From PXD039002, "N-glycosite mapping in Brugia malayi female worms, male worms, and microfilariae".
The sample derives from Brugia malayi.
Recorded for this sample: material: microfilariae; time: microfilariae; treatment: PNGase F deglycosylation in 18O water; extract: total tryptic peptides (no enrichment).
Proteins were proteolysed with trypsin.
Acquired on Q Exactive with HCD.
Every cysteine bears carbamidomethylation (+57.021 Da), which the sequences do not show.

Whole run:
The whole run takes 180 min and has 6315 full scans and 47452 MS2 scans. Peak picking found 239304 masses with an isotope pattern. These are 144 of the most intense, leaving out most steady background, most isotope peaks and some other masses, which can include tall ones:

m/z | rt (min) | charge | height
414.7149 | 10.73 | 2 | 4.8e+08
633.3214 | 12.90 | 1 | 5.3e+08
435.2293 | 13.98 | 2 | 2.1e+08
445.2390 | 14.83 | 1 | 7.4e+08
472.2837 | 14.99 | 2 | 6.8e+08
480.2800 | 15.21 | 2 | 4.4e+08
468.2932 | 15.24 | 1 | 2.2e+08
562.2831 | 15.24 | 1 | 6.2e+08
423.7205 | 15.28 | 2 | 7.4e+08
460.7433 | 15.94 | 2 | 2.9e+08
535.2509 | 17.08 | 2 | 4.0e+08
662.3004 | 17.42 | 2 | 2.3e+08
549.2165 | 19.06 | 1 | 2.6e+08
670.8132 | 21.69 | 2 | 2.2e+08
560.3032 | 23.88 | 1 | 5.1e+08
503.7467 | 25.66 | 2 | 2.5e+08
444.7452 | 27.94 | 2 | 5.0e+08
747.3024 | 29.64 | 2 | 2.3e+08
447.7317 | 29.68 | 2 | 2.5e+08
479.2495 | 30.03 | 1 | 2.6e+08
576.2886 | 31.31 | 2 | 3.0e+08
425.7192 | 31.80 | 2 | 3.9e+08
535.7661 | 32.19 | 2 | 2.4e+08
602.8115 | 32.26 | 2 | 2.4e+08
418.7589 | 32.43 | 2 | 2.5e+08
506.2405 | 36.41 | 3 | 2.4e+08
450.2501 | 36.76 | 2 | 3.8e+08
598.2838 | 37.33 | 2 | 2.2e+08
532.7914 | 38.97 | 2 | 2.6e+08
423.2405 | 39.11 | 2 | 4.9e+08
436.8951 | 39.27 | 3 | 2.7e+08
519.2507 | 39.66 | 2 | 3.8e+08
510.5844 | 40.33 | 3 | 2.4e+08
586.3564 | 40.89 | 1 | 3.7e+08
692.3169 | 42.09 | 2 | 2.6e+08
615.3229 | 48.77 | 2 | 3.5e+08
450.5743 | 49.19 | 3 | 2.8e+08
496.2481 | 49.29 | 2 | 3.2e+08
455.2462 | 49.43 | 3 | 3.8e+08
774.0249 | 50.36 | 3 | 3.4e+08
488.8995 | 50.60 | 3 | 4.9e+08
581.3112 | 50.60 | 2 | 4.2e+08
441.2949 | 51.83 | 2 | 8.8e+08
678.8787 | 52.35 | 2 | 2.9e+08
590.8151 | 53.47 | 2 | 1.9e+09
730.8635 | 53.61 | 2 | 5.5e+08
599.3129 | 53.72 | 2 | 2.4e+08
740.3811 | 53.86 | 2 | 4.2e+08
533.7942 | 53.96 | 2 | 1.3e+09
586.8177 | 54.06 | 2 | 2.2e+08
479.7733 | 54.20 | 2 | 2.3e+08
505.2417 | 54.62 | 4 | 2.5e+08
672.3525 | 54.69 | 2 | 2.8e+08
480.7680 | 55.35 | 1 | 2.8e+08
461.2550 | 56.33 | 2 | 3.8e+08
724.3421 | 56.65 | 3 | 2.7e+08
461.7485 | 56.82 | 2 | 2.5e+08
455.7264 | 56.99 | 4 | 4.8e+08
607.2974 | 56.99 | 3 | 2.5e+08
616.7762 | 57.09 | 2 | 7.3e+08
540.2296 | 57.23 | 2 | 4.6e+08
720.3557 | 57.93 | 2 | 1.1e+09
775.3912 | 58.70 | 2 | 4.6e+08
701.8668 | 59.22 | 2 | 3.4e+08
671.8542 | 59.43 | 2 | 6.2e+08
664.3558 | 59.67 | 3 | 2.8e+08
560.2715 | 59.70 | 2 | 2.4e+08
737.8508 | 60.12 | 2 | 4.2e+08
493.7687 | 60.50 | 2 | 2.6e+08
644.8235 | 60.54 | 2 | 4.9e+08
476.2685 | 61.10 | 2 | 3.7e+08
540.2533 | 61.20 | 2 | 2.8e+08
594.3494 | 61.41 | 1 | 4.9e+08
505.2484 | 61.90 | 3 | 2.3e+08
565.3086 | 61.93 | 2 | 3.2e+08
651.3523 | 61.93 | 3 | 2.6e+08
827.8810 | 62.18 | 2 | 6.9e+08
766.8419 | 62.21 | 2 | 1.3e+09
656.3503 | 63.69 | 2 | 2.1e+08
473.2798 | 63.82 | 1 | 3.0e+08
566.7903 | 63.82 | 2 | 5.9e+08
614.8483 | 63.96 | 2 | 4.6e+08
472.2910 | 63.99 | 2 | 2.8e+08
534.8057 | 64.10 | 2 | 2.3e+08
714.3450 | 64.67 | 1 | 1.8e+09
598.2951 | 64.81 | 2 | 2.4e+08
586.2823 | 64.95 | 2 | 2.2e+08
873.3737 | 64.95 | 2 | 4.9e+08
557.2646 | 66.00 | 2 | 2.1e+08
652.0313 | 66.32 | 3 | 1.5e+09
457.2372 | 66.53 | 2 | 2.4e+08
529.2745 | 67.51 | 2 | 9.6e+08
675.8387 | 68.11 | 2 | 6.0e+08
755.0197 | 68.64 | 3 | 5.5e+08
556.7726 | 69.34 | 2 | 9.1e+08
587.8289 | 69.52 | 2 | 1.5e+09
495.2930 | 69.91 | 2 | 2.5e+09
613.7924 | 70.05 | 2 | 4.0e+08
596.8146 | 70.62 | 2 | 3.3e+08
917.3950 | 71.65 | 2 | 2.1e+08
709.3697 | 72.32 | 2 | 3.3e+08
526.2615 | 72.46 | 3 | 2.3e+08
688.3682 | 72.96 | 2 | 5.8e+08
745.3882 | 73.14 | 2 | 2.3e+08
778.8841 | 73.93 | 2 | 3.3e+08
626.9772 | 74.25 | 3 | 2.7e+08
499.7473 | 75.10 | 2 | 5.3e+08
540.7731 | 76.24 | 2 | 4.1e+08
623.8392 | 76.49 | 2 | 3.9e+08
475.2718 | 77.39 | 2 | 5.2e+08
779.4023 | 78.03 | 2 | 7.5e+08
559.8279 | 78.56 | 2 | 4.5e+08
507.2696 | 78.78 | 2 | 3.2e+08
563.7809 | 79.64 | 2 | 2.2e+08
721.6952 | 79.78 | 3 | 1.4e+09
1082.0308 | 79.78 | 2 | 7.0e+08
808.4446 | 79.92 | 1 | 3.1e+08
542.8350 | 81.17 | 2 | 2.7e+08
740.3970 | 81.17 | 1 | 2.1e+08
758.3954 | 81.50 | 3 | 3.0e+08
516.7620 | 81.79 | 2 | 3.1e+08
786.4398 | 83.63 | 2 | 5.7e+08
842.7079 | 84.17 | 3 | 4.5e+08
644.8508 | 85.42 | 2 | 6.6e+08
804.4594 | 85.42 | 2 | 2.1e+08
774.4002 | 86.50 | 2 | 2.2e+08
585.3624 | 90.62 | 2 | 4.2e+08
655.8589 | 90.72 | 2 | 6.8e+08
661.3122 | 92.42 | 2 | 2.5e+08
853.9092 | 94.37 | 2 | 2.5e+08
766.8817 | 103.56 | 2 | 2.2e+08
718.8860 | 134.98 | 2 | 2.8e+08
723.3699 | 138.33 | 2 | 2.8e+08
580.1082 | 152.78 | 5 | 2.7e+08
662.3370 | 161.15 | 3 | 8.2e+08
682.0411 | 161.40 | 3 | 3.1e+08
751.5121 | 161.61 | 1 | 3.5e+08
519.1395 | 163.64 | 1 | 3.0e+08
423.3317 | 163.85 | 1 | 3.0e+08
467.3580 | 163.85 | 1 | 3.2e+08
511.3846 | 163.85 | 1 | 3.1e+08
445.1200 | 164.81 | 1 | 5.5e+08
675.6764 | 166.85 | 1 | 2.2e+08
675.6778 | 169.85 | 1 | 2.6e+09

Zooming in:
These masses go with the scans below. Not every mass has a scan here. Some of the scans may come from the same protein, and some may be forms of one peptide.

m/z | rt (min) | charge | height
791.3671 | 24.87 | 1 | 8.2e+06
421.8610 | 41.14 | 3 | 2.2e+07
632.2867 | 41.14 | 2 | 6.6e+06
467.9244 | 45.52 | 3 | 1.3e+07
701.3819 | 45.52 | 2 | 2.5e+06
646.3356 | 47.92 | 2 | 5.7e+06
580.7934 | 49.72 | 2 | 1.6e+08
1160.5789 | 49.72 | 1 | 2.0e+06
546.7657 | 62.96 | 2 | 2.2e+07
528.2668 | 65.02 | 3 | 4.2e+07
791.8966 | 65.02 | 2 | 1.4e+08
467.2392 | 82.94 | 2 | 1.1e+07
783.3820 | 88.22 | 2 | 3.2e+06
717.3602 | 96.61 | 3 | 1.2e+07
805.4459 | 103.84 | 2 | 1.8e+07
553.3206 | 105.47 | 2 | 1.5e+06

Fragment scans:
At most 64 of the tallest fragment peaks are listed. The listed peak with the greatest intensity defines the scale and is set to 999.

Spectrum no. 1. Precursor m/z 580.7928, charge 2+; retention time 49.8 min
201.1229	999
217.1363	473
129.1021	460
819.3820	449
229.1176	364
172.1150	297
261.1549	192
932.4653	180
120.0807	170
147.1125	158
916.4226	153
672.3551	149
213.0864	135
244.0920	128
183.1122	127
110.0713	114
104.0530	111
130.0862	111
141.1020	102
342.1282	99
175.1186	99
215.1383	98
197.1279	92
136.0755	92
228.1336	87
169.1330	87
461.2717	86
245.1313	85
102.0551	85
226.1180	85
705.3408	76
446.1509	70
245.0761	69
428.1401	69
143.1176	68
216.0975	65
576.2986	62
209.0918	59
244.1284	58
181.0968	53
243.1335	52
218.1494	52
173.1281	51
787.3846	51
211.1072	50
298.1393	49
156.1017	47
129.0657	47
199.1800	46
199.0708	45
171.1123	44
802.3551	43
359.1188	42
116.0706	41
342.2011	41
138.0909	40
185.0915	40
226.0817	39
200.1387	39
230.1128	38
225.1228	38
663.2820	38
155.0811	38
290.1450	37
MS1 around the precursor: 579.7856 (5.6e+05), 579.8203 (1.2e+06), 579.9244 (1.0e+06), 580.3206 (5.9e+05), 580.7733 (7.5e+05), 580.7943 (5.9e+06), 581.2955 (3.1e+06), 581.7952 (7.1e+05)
Ions assigned:
| m/z | ion |
|---|---|
| 147.1125 | y1+ +K |
| 261.1549 | y2+ +N |
| 461.2717 | y4+ +SI |
| 576.2986 | y5+ +D |
| 705.3408 | y6+ +E |
| 819.3820 | y7+ +N |
| 932.4653 | y8+ +I |
| 229.1176 | b2+ +DL |
| 342.2011 | b3+ +I |
| 129.1021 | y1-H2O+ |
| 130.0862 | y1-NH3+ |
| 244.1284 | y2-NH3+ |
| 802.3551 | y7-NH3+ |
| 211.1072 | b2-H2O+ |
| 201.1229 | a2+ |
| 359.1188 | NED internal |
| 446.1509 | NEDS internal |
| 102.0551 | immonium E |
Interpretation: DLINEDSINK [very strong]
Source protein: Bm1988, isoform b (bma-srp-2.5, A0A0J9XMW6)

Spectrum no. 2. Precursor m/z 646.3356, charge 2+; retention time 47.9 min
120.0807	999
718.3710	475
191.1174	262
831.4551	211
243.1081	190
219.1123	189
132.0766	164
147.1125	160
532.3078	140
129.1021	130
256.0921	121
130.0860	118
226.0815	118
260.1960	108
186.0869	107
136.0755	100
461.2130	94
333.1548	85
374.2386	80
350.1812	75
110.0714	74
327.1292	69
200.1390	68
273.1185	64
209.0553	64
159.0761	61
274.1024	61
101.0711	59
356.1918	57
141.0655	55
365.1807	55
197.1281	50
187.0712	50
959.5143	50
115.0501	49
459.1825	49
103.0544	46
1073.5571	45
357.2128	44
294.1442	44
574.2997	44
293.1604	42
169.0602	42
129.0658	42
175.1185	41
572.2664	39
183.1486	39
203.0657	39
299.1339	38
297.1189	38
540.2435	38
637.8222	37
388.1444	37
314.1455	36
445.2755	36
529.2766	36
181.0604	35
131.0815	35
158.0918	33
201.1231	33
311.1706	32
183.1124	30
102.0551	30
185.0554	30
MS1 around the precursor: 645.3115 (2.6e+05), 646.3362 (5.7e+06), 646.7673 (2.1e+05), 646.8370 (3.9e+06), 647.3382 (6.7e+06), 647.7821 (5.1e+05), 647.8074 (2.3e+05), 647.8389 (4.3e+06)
Ions assigned:
| m/z | ion |
|---|---|
| 147.1125 | y1+ +K |
| 260.1960 | y2+ +I |
| 374.2386 | y3+ +N |
| 445.2755 | y4+ +A |
| 532.3078 | y5+ +S |
| 718.3710 | y7+ +AD |
| 831.4551 | y8+ +I |
| 959.5143 | y9+ +Q |
| 1073.5571 | y10+ +N |
| 219.1123 | b2+ +FA |
| 333.1548 | b3+ +N |
| 461.2130 | b4+ +Q |
| 574.2997 | b5+ +I |
| 129.1021 | y1-H2O+ |
| 130.0860 | y1-NH3+ |
| 357.2128 | y3-NH3+ |
| 191.1174 | a2+ |
| 637.8222 | precursor-NH3++ |
| 131.0815 | SA-CO internal |
| 141.0655 | SA-H2O internal |
| 158.0918 | AN-CO internal |
| 159.0761 | SA internal |
| 185.0554 | DS-H2O internal |
| 186.0869 | AN internal |
| 187.0712 | AD internal |
| 203.0657 | DS internal |
| 243.1081 | NQ internal |
| 256.0921 | ADS-H2O internal |
| 273.1185 | SAN internal |
| 274.1024 | ADS internal |
| 314.1455 | ANQ internal |
| 356.1918 | NQI internal |
| 388.1444 | DSAN internal |
| 101.0711 | immonium Q |
| 120.0807 | immonium F |
Interpretation: FANQIADSANIK [very strong]
Source protein: Bm1988, isoform b (bma-srp-2.5, A0A0J9XMW6)

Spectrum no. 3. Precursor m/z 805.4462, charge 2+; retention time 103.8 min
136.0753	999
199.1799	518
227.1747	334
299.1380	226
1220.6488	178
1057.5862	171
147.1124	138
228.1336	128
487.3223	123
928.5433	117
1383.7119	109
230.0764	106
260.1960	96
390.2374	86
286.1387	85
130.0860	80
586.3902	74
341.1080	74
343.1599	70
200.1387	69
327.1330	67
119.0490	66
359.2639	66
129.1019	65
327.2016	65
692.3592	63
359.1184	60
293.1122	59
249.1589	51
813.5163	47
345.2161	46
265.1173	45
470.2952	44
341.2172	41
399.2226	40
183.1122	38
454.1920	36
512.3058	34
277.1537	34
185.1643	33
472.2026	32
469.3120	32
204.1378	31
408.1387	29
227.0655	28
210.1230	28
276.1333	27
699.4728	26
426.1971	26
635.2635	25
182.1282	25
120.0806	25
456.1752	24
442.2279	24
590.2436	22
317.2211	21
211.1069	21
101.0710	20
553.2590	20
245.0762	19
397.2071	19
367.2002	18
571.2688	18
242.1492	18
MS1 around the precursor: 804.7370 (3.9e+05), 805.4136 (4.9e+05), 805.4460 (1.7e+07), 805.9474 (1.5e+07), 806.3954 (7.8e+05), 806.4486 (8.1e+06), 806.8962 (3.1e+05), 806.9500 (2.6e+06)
Ions assigned:
| m/z | ion |
|---|---|
| 147.1124 | y1+ +K |
| 260.1960 | y2+ +I |
| 359.2639 | y3+ +V |
| 487.3223 | y4+ +Q |
| 586.3902 | y5+ +V |
| 699.4728 | y6+ +L |
| 813.5163 | y7+ +N |
| 928.5433 | y8+ +D |
| 1057.5862 | y9+ +E |
| 1220.6488 | y10+ +Y |
| 1383.7119 | y11+ +Y |
| 692.3592 | y11++ |
| 227.1747 | b2+ +LL |
| 390.2374 | b3+ +Y |
| 129.1019 | y1-H2O+ |
| 130.0860 | y1-NH3+ |
| 469.3120 | y4-H2O+ |
| 470.2952 | y4-NH3+ |
| 199.1799 | a2+ |
| 200.1387 | NL-CO internal |
| 227.0655 | ED-H2O internal |
| 228.1336 | NL internal |
| 230.0764 | DN internal |
| 245.0762 | ED internal |
| 249.1589 | LY-CO internal |
| 265.1173 | YE-CO internal |
| 277.1537 | LY internal |
| 293.1122 | YE internal |
| 299.1380 | YY-CO internal |
| 327.1330 | YY internal |
| 327.2016 | NLV internal |
| 341.1080 | EDN-H2O internal |
| 341.2172 | LVQ internal |
| 343.1599 | DNL internal |
| 359.1184 | EDN internal |
| 408.1387 | YED internal |
| 442.2279 | DNLV internal |
| 456.1752 | YYE internal |
| 472.2026 | EDNL internal |
| 101.0710 | immonium Q |
| 136.0753 | immonium Y |
Interpretation: LLYYEDNLVQVIK [very strong]
Source protein: Bm1988, isoform b (bma-srp-2.5, A0A0J9XMW6)

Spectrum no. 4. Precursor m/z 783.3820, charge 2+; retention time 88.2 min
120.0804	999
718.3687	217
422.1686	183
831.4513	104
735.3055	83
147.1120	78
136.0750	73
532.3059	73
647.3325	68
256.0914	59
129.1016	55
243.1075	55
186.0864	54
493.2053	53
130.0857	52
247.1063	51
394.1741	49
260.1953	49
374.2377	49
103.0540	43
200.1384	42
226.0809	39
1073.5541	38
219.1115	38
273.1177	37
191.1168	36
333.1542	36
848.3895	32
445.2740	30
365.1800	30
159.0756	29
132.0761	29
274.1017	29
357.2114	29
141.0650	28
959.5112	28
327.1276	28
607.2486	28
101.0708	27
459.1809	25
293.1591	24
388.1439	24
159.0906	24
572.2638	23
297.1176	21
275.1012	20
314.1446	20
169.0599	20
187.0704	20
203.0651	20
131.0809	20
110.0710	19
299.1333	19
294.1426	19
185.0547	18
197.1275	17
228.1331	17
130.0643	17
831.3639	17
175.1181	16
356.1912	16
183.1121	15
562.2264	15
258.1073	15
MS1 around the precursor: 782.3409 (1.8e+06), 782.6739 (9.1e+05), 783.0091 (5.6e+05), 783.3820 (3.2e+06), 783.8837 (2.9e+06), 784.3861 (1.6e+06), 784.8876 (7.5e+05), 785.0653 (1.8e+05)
Against scan 2, this peptide measures about 274.09 Da heavier. The peaks in common include scan 2's y2+, y3+, y4+, y5+, y7+, y8+, y9+ and y10+. Moved by the same mass: scan 2's b2+ to 493.2053 (b4+ here), b3+ to 607.2486 (b5+ here), b4+ to 735.3055 (b6+ here), b5+ to 848.3895 (b7+ here).
Ions assigned:
| m/z | ion |
|---|---|
| 147.1120 | y1+ +K |
| 260.1953 | y2+ +I |
| 374.2377 | y3+ +N |
| 445.2740 | y4+ +A |
| 532.3059 | y5+ +S |
| 647.3325 | y6+ +D |
| 718.3687 | y7+ +A |
| 831.4513 | y8+ +I |
| 959.5112 | y9+ +Q |
| 1073.5541 | y10+ +N |
| 275.1012 | b2+ +[Gln->pyro-Glu]-QY |
| 422.1686 | b3+ +F |
| 493.2053 | b4+ +A |
| 607.2486 | b5+ +N |
| 735.3055 | b6+ +Q |
| 848.3895 | b7+ +I |
| 129.1016 | y1-H2O+ |
| 130.0857 | y1-NH3+ |
| 357.2114 | y3-NH3+ |
| 831.3639 | b7-NH3+ |
| 247.1063 | a2+ |
| 394.1741 | a3+ |
| 131.0809 | SA-CO internal |
| 141.0650 | SA-H2O internal |
| 159.0756 | SA internal |
| 185.0547 | DS-H2O internal |
| 186.0864 | AN internal |
| 187.0704 | AD internal |
| 191.1168 | FA-CO internal |
| 200.1384 | NI-CO internal |
| 203.0651 | DS internal |
| 219.1115 | FA internal |
| 228.1331 | NI internal |
| 243.1075 | NQ internal |
| 256.0914 | ADS-H2O internal |
| 273.1177 | SAN internal |
| 274.1017 | ADS internal |
| 314.1446 | ANQ internal |
| 333.1542 | FAN internal |
| 356.1912 | NQI internal |
| 388.1439 | DSAN internal |
| 101.0708 | immonium Q |
| 120.0804 | immonium F |
| 136.0750 | immonium Y |
Interpretation: [Gln->pyro-Glu]-QYFANQIADSANIK [very strong]
Source protein: Bm1988, isoform b (bma-srp-2.5, A0A0J9XMW6)

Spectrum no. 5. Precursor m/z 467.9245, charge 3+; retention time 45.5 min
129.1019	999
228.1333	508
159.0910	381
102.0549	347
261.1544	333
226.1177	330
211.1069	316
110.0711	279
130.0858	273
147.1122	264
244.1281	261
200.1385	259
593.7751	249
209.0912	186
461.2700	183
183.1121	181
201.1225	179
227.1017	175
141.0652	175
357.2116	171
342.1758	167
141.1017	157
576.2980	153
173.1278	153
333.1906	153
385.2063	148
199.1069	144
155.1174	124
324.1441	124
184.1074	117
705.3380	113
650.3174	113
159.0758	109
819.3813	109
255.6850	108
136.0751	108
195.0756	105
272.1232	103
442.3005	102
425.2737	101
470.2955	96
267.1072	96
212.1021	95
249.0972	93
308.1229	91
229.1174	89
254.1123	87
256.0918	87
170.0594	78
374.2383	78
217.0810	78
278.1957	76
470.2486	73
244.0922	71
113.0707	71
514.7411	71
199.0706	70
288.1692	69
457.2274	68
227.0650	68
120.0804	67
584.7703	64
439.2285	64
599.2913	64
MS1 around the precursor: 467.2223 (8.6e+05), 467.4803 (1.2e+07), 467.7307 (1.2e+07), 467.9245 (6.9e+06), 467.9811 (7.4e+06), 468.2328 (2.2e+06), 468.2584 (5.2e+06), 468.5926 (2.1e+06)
Against scan 1, this peptide measures about 241.18 Da heavier. Recurring here: that scan's y1+, y2+, y4+, y5+, y6+ and y7+. Shifted by that mass: that scan's b2+ to 470.2955 (b4+ here).
Ions assigned:
| m/z | ion |
|---|---|
| 147.1122 | y1+ +K |
| 261.1544 | y2+ +N |
| 374.2383 | y3+ +I |
| 461.2700 | y4+ +S |
| 576.2980 | y5+ +D |
| 705.3380 | y6+ +E |
| 819.3813 | y7+ +N |
| 357.2116 | b3+ +IKD |
| 470.2955 | b4+ +L |
| 129.1019 | y1-H2O+ |
| 130.0858 | y1-NH3+ |
| 244.1281 | y2-NH3+ |
| 442.3005 | a4+ |
| 102.0549 | immonium E |
Interpretation: IKDLINEDSINK [very strong]
Source protein: Bm1988, isoform b (bma-srp-2.5, A0A0J9XMW6)

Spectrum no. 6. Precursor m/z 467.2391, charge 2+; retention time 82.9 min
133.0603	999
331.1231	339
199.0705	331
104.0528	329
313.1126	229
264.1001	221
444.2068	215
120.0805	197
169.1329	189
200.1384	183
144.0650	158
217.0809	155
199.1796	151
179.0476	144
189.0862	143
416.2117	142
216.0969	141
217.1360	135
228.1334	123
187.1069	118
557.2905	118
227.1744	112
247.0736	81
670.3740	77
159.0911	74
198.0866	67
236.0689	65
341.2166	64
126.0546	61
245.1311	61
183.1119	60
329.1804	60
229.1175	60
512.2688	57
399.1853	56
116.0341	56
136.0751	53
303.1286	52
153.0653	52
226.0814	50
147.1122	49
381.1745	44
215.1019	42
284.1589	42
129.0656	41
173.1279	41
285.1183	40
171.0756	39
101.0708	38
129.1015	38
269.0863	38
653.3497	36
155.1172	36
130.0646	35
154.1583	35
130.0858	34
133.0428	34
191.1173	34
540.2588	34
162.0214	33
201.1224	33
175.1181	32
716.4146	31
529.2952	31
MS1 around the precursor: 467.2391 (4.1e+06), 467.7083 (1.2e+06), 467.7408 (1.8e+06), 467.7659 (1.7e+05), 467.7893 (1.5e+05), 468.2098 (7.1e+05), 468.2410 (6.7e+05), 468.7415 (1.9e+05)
Ions assigned:
| m/z | ion |
|---|---|
| 133.0603 | y1+ +N |
| 264.1001 | y2+ +M |
| 217.0809 | b2+ +DT |
| 331.1231 | b3+ +N |
| 444.2068 | b4+ +I |
| 557.2905 | b5+ +L |
| 670.3740 | b6+ +L |
| 116.0341 | y1-NH3+ |
| 247.0736 | y2-NH3+ |
| 199.0705 | b2-H2O+ |
| 313.1126 | b3-H2O+ |
| 540.2588 | b5-NH3+ |
| 653.3497 | b6-NH3+ |
| 189.0862 | a2+ |
| 303.1286 | a3+ |
| 416.2117 | a4+ |
| 529.2952 | a5+ |
| 198.0866 | TN-H2O internal |
| 199.1796 | IL-CO internal |
| 200.1384 | NI-CO internal |
| 216.0969 | TN internal |
| 217.1360 | LM-CO internal |
| 227.1744 | IL internal |
| 228.1334 | NI internal |
| 245.1311 | LM internal |
| 329.1804 | TNI internal |
| 341.2166 | NIL internal |
| 104.0528 | immonium M |
Interpretation: DTNILLMN [very strong]
Source protein: Bm1988, isoform b (bma-srp-2.5, A0A0J9XMW6)

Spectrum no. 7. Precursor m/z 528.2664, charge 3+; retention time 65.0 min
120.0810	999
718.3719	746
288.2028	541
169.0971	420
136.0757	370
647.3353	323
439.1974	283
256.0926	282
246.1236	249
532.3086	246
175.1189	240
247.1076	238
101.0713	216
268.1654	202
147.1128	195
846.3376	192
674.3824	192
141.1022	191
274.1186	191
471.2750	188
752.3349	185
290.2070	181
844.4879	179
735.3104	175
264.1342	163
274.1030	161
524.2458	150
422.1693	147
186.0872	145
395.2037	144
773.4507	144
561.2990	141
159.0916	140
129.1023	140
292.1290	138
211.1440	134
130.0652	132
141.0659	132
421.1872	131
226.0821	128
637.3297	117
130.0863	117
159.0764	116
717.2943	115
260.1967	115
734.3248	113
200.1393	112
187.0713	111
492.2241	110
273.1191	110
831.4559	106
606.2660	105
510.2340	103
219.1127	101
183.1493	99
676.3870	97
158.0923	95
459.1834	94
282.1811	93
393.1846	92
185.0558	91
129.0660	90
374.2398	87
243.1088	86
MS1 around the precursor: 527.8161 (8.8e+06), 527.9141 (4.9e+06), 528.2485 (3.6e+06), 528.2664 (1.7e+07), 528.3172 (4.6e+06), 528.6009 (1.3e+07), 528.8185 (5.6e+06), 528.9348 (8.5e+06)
Relative to scan 4, this peptide measures about 17.03 Da heavier. The peaks in common include that scan's y1+, y2+, y3+, y5+, y6+, y7+ and y8+. Shifted by that mass: scan 4's b2+ to 292.1290, b3+ to 439.1974, b4+ to 510.2340, b6+ to 752.3349.
Ions assigned:
| m/z | ion |
|---|---|
| 147.1128 | y1+ +K |
| 260.1967 | y2+ +I |
| 374.2398 | y3+ +N |
| 532.3086 | y5+ +SA |
| 647.3353 | y6+ +D |
| 718.3719 | y7+ +A |
| 831.4559 | y8+ +I |
| 292.1290 | b2+ +QY |
| 439.1974 | b3+ +F |
| 510.2340 | b4+ +A |
| 752.3349 | b6+ +NQ |
| 129.1023 | y1-H2O+ |
| 130.0863 | y1-NH3+ |
| 637.3297 | y12-H2O++ |
| 274.1186 | b2-H2O+ |
| 421.1872 | b3-H2O+ |
| 422.1693 | b3-NH3+ |
| 492.2241 | b4-H2O+ |
| 606.2660 | b5-H2O+ |
| 734.3248 | b6-H2O+ |
| 735.3104 | b6-NH3+ |
| 101.0713 | a1+ |
| 264.1342 | a2+ |
| 141.0659 | SA-H2O internal |
| 158.0923 | AN-CO internal |
| 159.0764 | SA internal |
| 186.0872 | AN internal |
| 187.0713 | AD internal |
| 219.1127 | FA internal |
| 243.1088 | NQ internal |
| 256.0926 | ADS-H2O internal |
| 273.1191 | SAN internal |
| 274.1030 | ADS internal |
| 120.0810 | immonium F |
| 136.0757 | immonium Y |
Interpretation: QYFANQIADSANIK [very strong]
Source protein: Bm1988, isoform b (bma-srp-2.5, A0A0J9XMW6)

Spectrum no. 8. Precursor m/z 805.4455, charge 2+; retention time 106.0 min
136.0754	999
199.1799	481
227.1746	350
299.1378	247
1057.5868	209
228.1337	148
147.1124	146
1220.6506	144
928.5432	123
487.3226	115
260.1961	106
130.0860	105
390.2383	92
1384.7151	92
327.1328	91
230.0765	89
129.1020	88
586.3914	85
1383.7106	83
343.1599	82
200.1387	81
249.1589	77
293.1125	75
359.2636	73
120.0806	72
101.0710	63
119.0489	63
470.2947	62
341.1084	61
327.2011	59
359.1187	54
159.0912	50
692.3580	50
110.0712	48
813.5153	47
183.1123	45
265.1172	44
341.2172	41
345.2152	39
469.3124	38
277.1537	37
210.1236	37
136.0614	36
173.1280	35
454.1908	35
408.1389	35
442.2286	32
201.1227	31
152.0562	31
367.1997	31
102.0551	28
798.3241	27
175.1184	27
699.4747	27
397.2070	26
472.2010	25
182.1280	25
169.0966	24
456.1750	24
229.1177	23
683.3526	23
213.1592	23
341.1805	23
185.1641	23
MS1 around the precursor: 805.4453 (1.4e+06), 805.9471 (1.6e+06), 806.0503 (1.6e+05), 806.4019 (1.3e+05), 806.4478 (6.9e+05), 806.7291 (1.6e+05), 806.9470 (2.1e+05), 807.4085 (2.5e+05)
The same precursor as scan 3, but 2 min later. The peaks in common include scan 3's y5+, y6+, y7+, y8+, y9+, y10+, y11+ and y11++.
Ions assigned:
| m/z | ion |
|---|---|
| 147.1124 | y1+ +K |
| 260.1961 | y2+ +I |
| 359.2636 | y3+ +V |
| 487.3226 | y4+ +Q |
| 586.3914 | y5+ +V |
| 699.4747 | y6+ +L |
| 813.5153 | y7+ +N |
| 928.5432 | y8+ +D |
| 1057.5868 | y9+ +E |
| 1220.6506 | y10+ +Y |
| 1383.7106 | y11+ +Y |
| 692.3580 | y11++ |
| 227.1746 | b2+ +LL |
| 390.2383 | b3+ +Y |
| 129.1020 | y1-H2O+ |
| 130.0860 | y1-NH3+ |
| 469.3124 | y4-H2O+ |
| 470.2947 | y4-NH3+ |
| 683.3526 | y11-H2O++ |
| 199.1799 | a2+ |
| 185.1641 | LV-CO internal |
| 200.1387 | NL-CO internal |
| 213.1592 | LV internal |
| 228.1337 | NL internal |
| 230.0765 | DN internal |
| 249.1589 | LY-CO internal |
| 265.1172 | YE-CO internal |
| 277.1537 | LY internal |
| 293.1125 | YE internal |
| 299.1378 | YY-CO internal |
| 327.1328 | YY internal |
| 327.2011 | NLV internal |
| 341.1084 | EDN-H2O internal |
| 341.2172 | LVQ internal |
| 343.1599 | DNL internal |
| 359.1187 | EDN internal |
| 408.1389 | YED internal |
| 442.2286 | DNLV internal |
| 456.1750 | YYE internal |
| 472.2010 | EDNL internal |
| 101.0710 | immonium Q |
| 102.0551 | immonium E |
| 136.0754 | immonium Y |
| 1384.7151 | y11+ M+1 |
Interpretation: LLYYEDNLVQVIK [very strong]
Source protein: Bm1988, isoform b (bma-srp-2.5, A0A0J9XMW6)

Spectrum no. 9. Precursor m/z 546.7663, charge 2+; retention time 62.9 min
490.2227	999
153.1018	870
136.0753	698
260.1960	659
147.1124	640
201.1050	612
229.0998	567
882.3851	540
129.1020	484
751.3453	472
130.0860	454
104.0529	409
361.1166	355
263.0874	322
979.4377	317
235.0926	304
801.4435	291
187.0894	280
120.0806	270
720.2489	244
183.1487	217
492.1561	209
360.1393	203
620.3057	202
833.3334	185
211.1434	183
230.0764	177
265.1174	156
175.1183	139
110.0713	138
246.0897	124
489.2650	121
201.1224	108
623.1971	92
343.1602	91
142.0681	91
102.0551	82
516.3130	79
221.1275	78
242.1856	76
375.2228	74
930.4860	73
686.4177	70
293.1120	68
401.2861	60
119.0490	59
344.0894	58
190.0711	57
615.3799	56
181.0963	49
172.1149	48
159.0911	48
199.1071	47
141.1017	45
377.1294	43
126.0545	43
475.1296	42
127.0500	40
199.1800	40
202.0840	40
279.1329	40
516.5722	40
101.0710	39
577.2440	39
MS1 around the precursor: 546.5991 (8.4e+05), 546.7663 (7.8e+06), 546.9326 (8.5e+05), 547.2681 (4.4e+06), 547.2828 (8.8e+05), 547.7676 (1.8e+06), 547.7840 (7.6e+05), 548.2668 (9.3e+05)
Ions assigned:
| m/z | ion |
|---|---|
| 147.1124 | y1+ +K |
| 260.1960 | y2+ +I |
| 375.2228 | y3+ +D |
| 489.2650 | y4+ +N |
| 620.3057 | y5+ +M |
| 751.3453 | y6+ +M |
| 882.3851 | y7+ +M |
| 979.4377 | y8+ +P |
| 490.2227 | y8++ |
| 211.1434 | b2+ +IP |
| 833.3334 | b7+ |
| 129.1020 | y1-H2O+ |
| 130.0860 | y1-NH3+ |
| 242.1856 | y2-H2O+ |
| 183.1487 | a2+ |
| 343.1602 | NDI internal |
| 360.1393 | PMM internal |
| 361.1166 | MND internal |
| 377.1294 | MMN internal |
| 492.1561 | MMND internal |
| 720.2489 | PMMMND internal |
| 104.0529 | immonium M |
Interpretation: IPMMMNDIK [very strong]
Source protein: Bm1988, isoform b (bma-srp-2.5, A0A0J9XMW6)

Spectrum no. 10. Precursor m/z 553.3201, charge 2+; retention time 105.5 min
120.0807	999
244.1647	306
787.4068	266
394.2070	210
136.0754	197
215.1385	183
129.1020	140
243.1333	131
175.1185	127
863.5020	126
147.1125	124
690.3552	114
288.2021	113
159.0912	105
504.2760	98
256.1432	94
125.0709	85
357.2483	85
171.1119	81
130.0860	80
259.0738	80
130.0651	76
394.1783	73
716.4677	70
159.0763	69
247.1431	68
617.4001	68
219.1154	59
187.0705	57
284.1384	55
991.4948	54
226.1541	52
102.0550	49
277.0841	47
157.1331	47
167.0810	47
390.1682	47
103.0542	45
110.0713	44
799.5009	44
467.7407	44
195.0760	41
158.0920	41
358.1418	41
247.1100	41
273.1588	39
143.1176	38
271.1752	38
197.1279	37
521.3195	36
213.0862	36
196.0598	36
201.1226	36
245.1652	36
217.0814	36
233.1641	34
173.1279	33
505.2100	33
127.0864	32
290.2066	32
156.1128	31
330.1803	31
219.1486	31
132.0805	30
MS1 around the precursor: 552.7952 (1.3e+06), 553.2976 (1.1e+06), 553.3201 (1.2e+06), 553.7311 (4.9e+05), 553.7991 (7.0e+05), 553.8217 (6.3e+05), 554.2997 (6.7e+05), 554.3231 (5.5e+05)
Ions assigned:
| m/z | ion |
|---|---|
| 147.1125 | y1+ +K |
| 244.1647 | y2+ +P |
| 357.2483 | y3+ +L |
| 617.4001 | y5+ +FI |
| 716.4677 | y6+ +V |
| 863.5020 | y7+ +M[Oxidation] |
| 243.1333 | b2+ +IE |
| 390.1682 | b3+ +M[Oxidation] |
| 129.1020 | y1-H2O+ |
| 130.0860 | y1-NH3+ |
| 226.1541 | y2-H2O+ |
| 799.5009 | y7-CH4SO+ |
| 215.1385 | a2+ |
| 521.3195 | precursor-CH4SO++ |
| 394.1783 | M[Oxidation]VF internal |
| 102.0550 | immonium E |
| 120.0807 | immonium F |
| 245.1652 | y2+ M+1 |
Interpretation: IEM[Oxidation]VFILPK [very strong]
Source protein: Bm1988, isoform b (bma-srp-2.5, A0A0J9XMW6)

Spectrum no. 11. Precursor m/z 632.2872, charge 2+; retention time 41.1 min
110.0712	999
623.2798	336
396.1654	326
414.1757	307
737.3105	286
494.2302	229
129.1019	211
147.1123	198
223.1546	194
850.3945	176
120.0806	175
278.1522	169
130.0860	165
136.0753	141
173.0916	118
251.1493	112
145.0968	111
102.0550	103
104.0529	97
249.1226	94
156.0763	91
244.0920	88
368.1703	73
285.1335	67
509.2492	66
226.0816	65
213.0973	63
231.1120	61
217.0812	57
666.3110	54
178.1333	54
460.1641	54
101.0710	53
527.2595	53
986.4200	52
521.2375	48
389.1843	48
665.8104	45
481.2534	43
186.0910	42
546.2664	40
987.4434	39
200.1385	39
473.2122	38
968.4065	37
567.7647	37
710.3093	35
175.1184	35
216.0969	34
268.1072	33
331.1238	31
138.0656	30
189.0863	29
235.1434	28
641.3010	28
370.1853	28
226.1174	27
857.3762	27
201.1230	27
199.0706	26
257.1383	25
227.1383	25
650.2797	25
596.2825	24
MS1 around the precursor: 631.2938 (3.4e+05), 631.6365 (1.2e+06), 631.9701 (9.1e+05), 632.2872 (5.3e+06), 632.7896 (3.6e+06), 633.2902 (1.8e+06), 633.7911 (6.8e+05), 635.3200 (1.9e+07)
Ions assigned:
| m/z | ion |
|---|---|
| 147.1123 | y1+ +K |
| 278.1522 | y2+ +M |
| 521.2375 | y4+ +NE |
| 650.2797 | y5+ +E |
| 737.3105 | y6+ +S |
| 850.3945 | y7+ +I |
| 494.2302 | y8++ +H |
| 567.7647 | y9++ +F |
| 414.1757 | b3+ +EFH |
| 527.2595 | b4+ +I |
| 857.3762 | b7+ +SEN |
| 986.4200 | b8+ +E |
| 129.1019 | y1-H2O+ |
| 130.0860 | y1-NH3+ |
| 389.1843 | y3-H2O+ |
| 396.1654 | b3-H2O+ |
| 509.2492 | b4-H2O+ |
| 596.2825 | b5-H2O+ |
| 968.4065 | b8-H2O+ |
| 102.0550 | a1+ |
| 249.1226 | a2+ |
| 623.2798 | precursor-H2O++ |
| 189.0863 | SE-CO internal |
| 199.0706 | SE-H2O internal |
| 201.1230 | IS internal |
| 216.0969 | EN-CO internal |
| 217.0812 | SE internal |
| 223.1546 | HI-CO internal |
| 226.0816 | EN-H2O internal |
| 244.0920 | EN internal |
| 251.1493 | HI internal |
| 257.1383 | FH-CO internal |
| 285.1335 | FH internal |
| 331.1238 | SEN internal |
| 460.1641 | SENE internal |
| 104.0529 | immonium M |
| 110.0712 | immonium H |
| 120.0806 | immonium F |
Interpretation: EFHISENEMK [very strong]
Source protein: Bm1988, isoform b (bma-srp-2.5, A0A0J9XMW6)

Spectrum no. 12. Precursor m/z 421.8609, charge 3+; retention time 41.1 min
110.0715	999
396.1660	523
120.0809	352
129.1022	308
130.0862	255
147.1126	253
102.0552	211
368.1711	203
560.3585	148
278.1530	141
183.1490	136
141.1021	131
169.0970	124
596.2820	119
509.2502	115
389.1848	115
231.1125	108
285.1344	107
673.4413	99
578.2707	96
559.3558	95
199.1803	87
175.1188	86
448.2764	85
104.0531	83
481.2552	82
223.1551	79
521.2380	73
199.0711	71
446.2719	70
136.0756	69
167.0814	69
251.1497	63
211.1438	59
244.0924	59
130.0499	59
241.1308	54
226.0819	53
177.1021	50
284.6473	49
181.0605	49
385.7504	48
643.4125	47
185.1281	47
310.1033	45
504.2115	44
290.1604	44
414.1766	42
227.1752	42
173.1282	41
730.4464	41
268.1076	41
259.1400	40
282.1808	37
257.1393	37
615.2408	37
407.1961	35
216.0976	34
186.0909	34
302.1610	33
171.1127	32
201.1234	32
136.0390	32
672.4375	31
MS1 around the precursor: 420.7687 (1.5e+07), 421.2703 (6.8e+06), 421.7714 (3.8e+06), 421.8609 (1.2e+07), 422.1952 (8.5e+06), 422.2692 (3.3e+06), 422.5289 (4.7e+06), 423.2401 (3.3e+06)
Same neutral mass as scan 11, at another charge and at about the same time. Shared peaks include that scan's b3+, y1+, y2+ and y4+.
Ions assigned:
| m/z | ion |
|---|---|
| 147.1126 | y1+ +K |
| 278.1530 | y2+ +M |
| 407.1961 | y3+ +E |
| 521.2380 | y4+ +N |
| 414.1766 | b3+ +EFH |
| 129.1022 | y1-H2O+ |
| 130.0862 | y1-NH3+ |
| 389.1848 | y3-H2O+ |
| 504.2115 | y4-NH3+ |
| 396.1660 | b3-H2O+ |
| 509.2502 | b4-H2O+ |
| 596.2820 | b5-H2O+ |
| 102.0552 | a1+ |
| 173.1282 | IS-CO internal |
| 201.1234 | IS internal |
| 216.0976 | EN-CO internal |
| 223.1551 | HI-CO internal |
| 226.0819 | EN-H2O internal |
| 244.0924 | EN internal |
| 251.1497 | HI internal |
| 257.1393 | FH-CO internal |
| 285.1344 | FH internal |
| 104.0531 | immonium M |
| 110.0715 | immonium H |
| 120.0809 | immonium F |
Interpretation: EFHISENEMK [very strong]
Source protein: Bm1988, isoform b (bma-srp-2.5, A0A0J9XMW6)
Likely co-fragmented peptide: APIIAVTR (2+), giving b2+ 169.0970, y1+ 175.1188, b3+ 282.1808, y4+ 446.2719, y5+ 559.3558, y6+ 672.4375

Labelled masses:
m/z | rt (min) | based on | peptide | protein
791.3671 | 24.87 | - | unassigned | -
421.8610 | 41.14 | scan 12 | EFHISENEMK | bma-srp-2.5
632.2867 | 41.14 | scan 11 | EFHISENEMK | bma-srp-2.5
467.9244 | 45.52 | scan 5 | IKDLINEDSINK | bma-srp-2.5
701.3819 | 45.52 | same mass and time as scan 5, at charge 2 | IKDLINEDSINK | bma-srp-2.5
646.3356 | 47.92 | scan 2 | FANQIADSANIK | bma-srp-2.5
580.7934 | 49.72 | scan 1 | DLINEDSINK | bma-srp-2.5
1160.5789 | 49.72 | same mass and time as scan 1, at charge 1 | DLINEDSINK | bma-srp-2.5
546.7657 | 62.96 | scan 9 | IPMMMNDIK | bma-srp-2.5
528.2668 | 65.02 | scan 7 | QYFANQIADSANIK | bma-srp-2.5
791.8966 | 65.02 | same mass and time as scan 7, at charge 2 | QYFANQIADSANIK | bma-srp-2.5
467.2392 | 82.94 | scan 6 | DTNILLMN | bma-srp-2.5
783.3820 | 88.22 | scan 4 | [Gln->pyro-Glu]-QYFANQIADSANIK | bma-srp-2.5
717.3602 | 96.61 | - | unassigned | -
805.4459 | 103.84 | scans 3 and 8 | LLYYEDNLVQVIK | bma-srp-2.5
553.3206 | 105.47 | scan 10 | IEM[Oxidation]VFILPK | bma-srp-2.5

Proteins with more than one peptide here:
- Scans 1, 2, 3, 4, 5, 6, 7, 8, 9, 10, 11 and 12: 9 peptides of Bm1988, isoform b (bma-srp-2.5, A0A0J9XMW6). These scans cover residues 90-103, 166-185, 206-215, 217-238 and 246-254 of its 390 residues.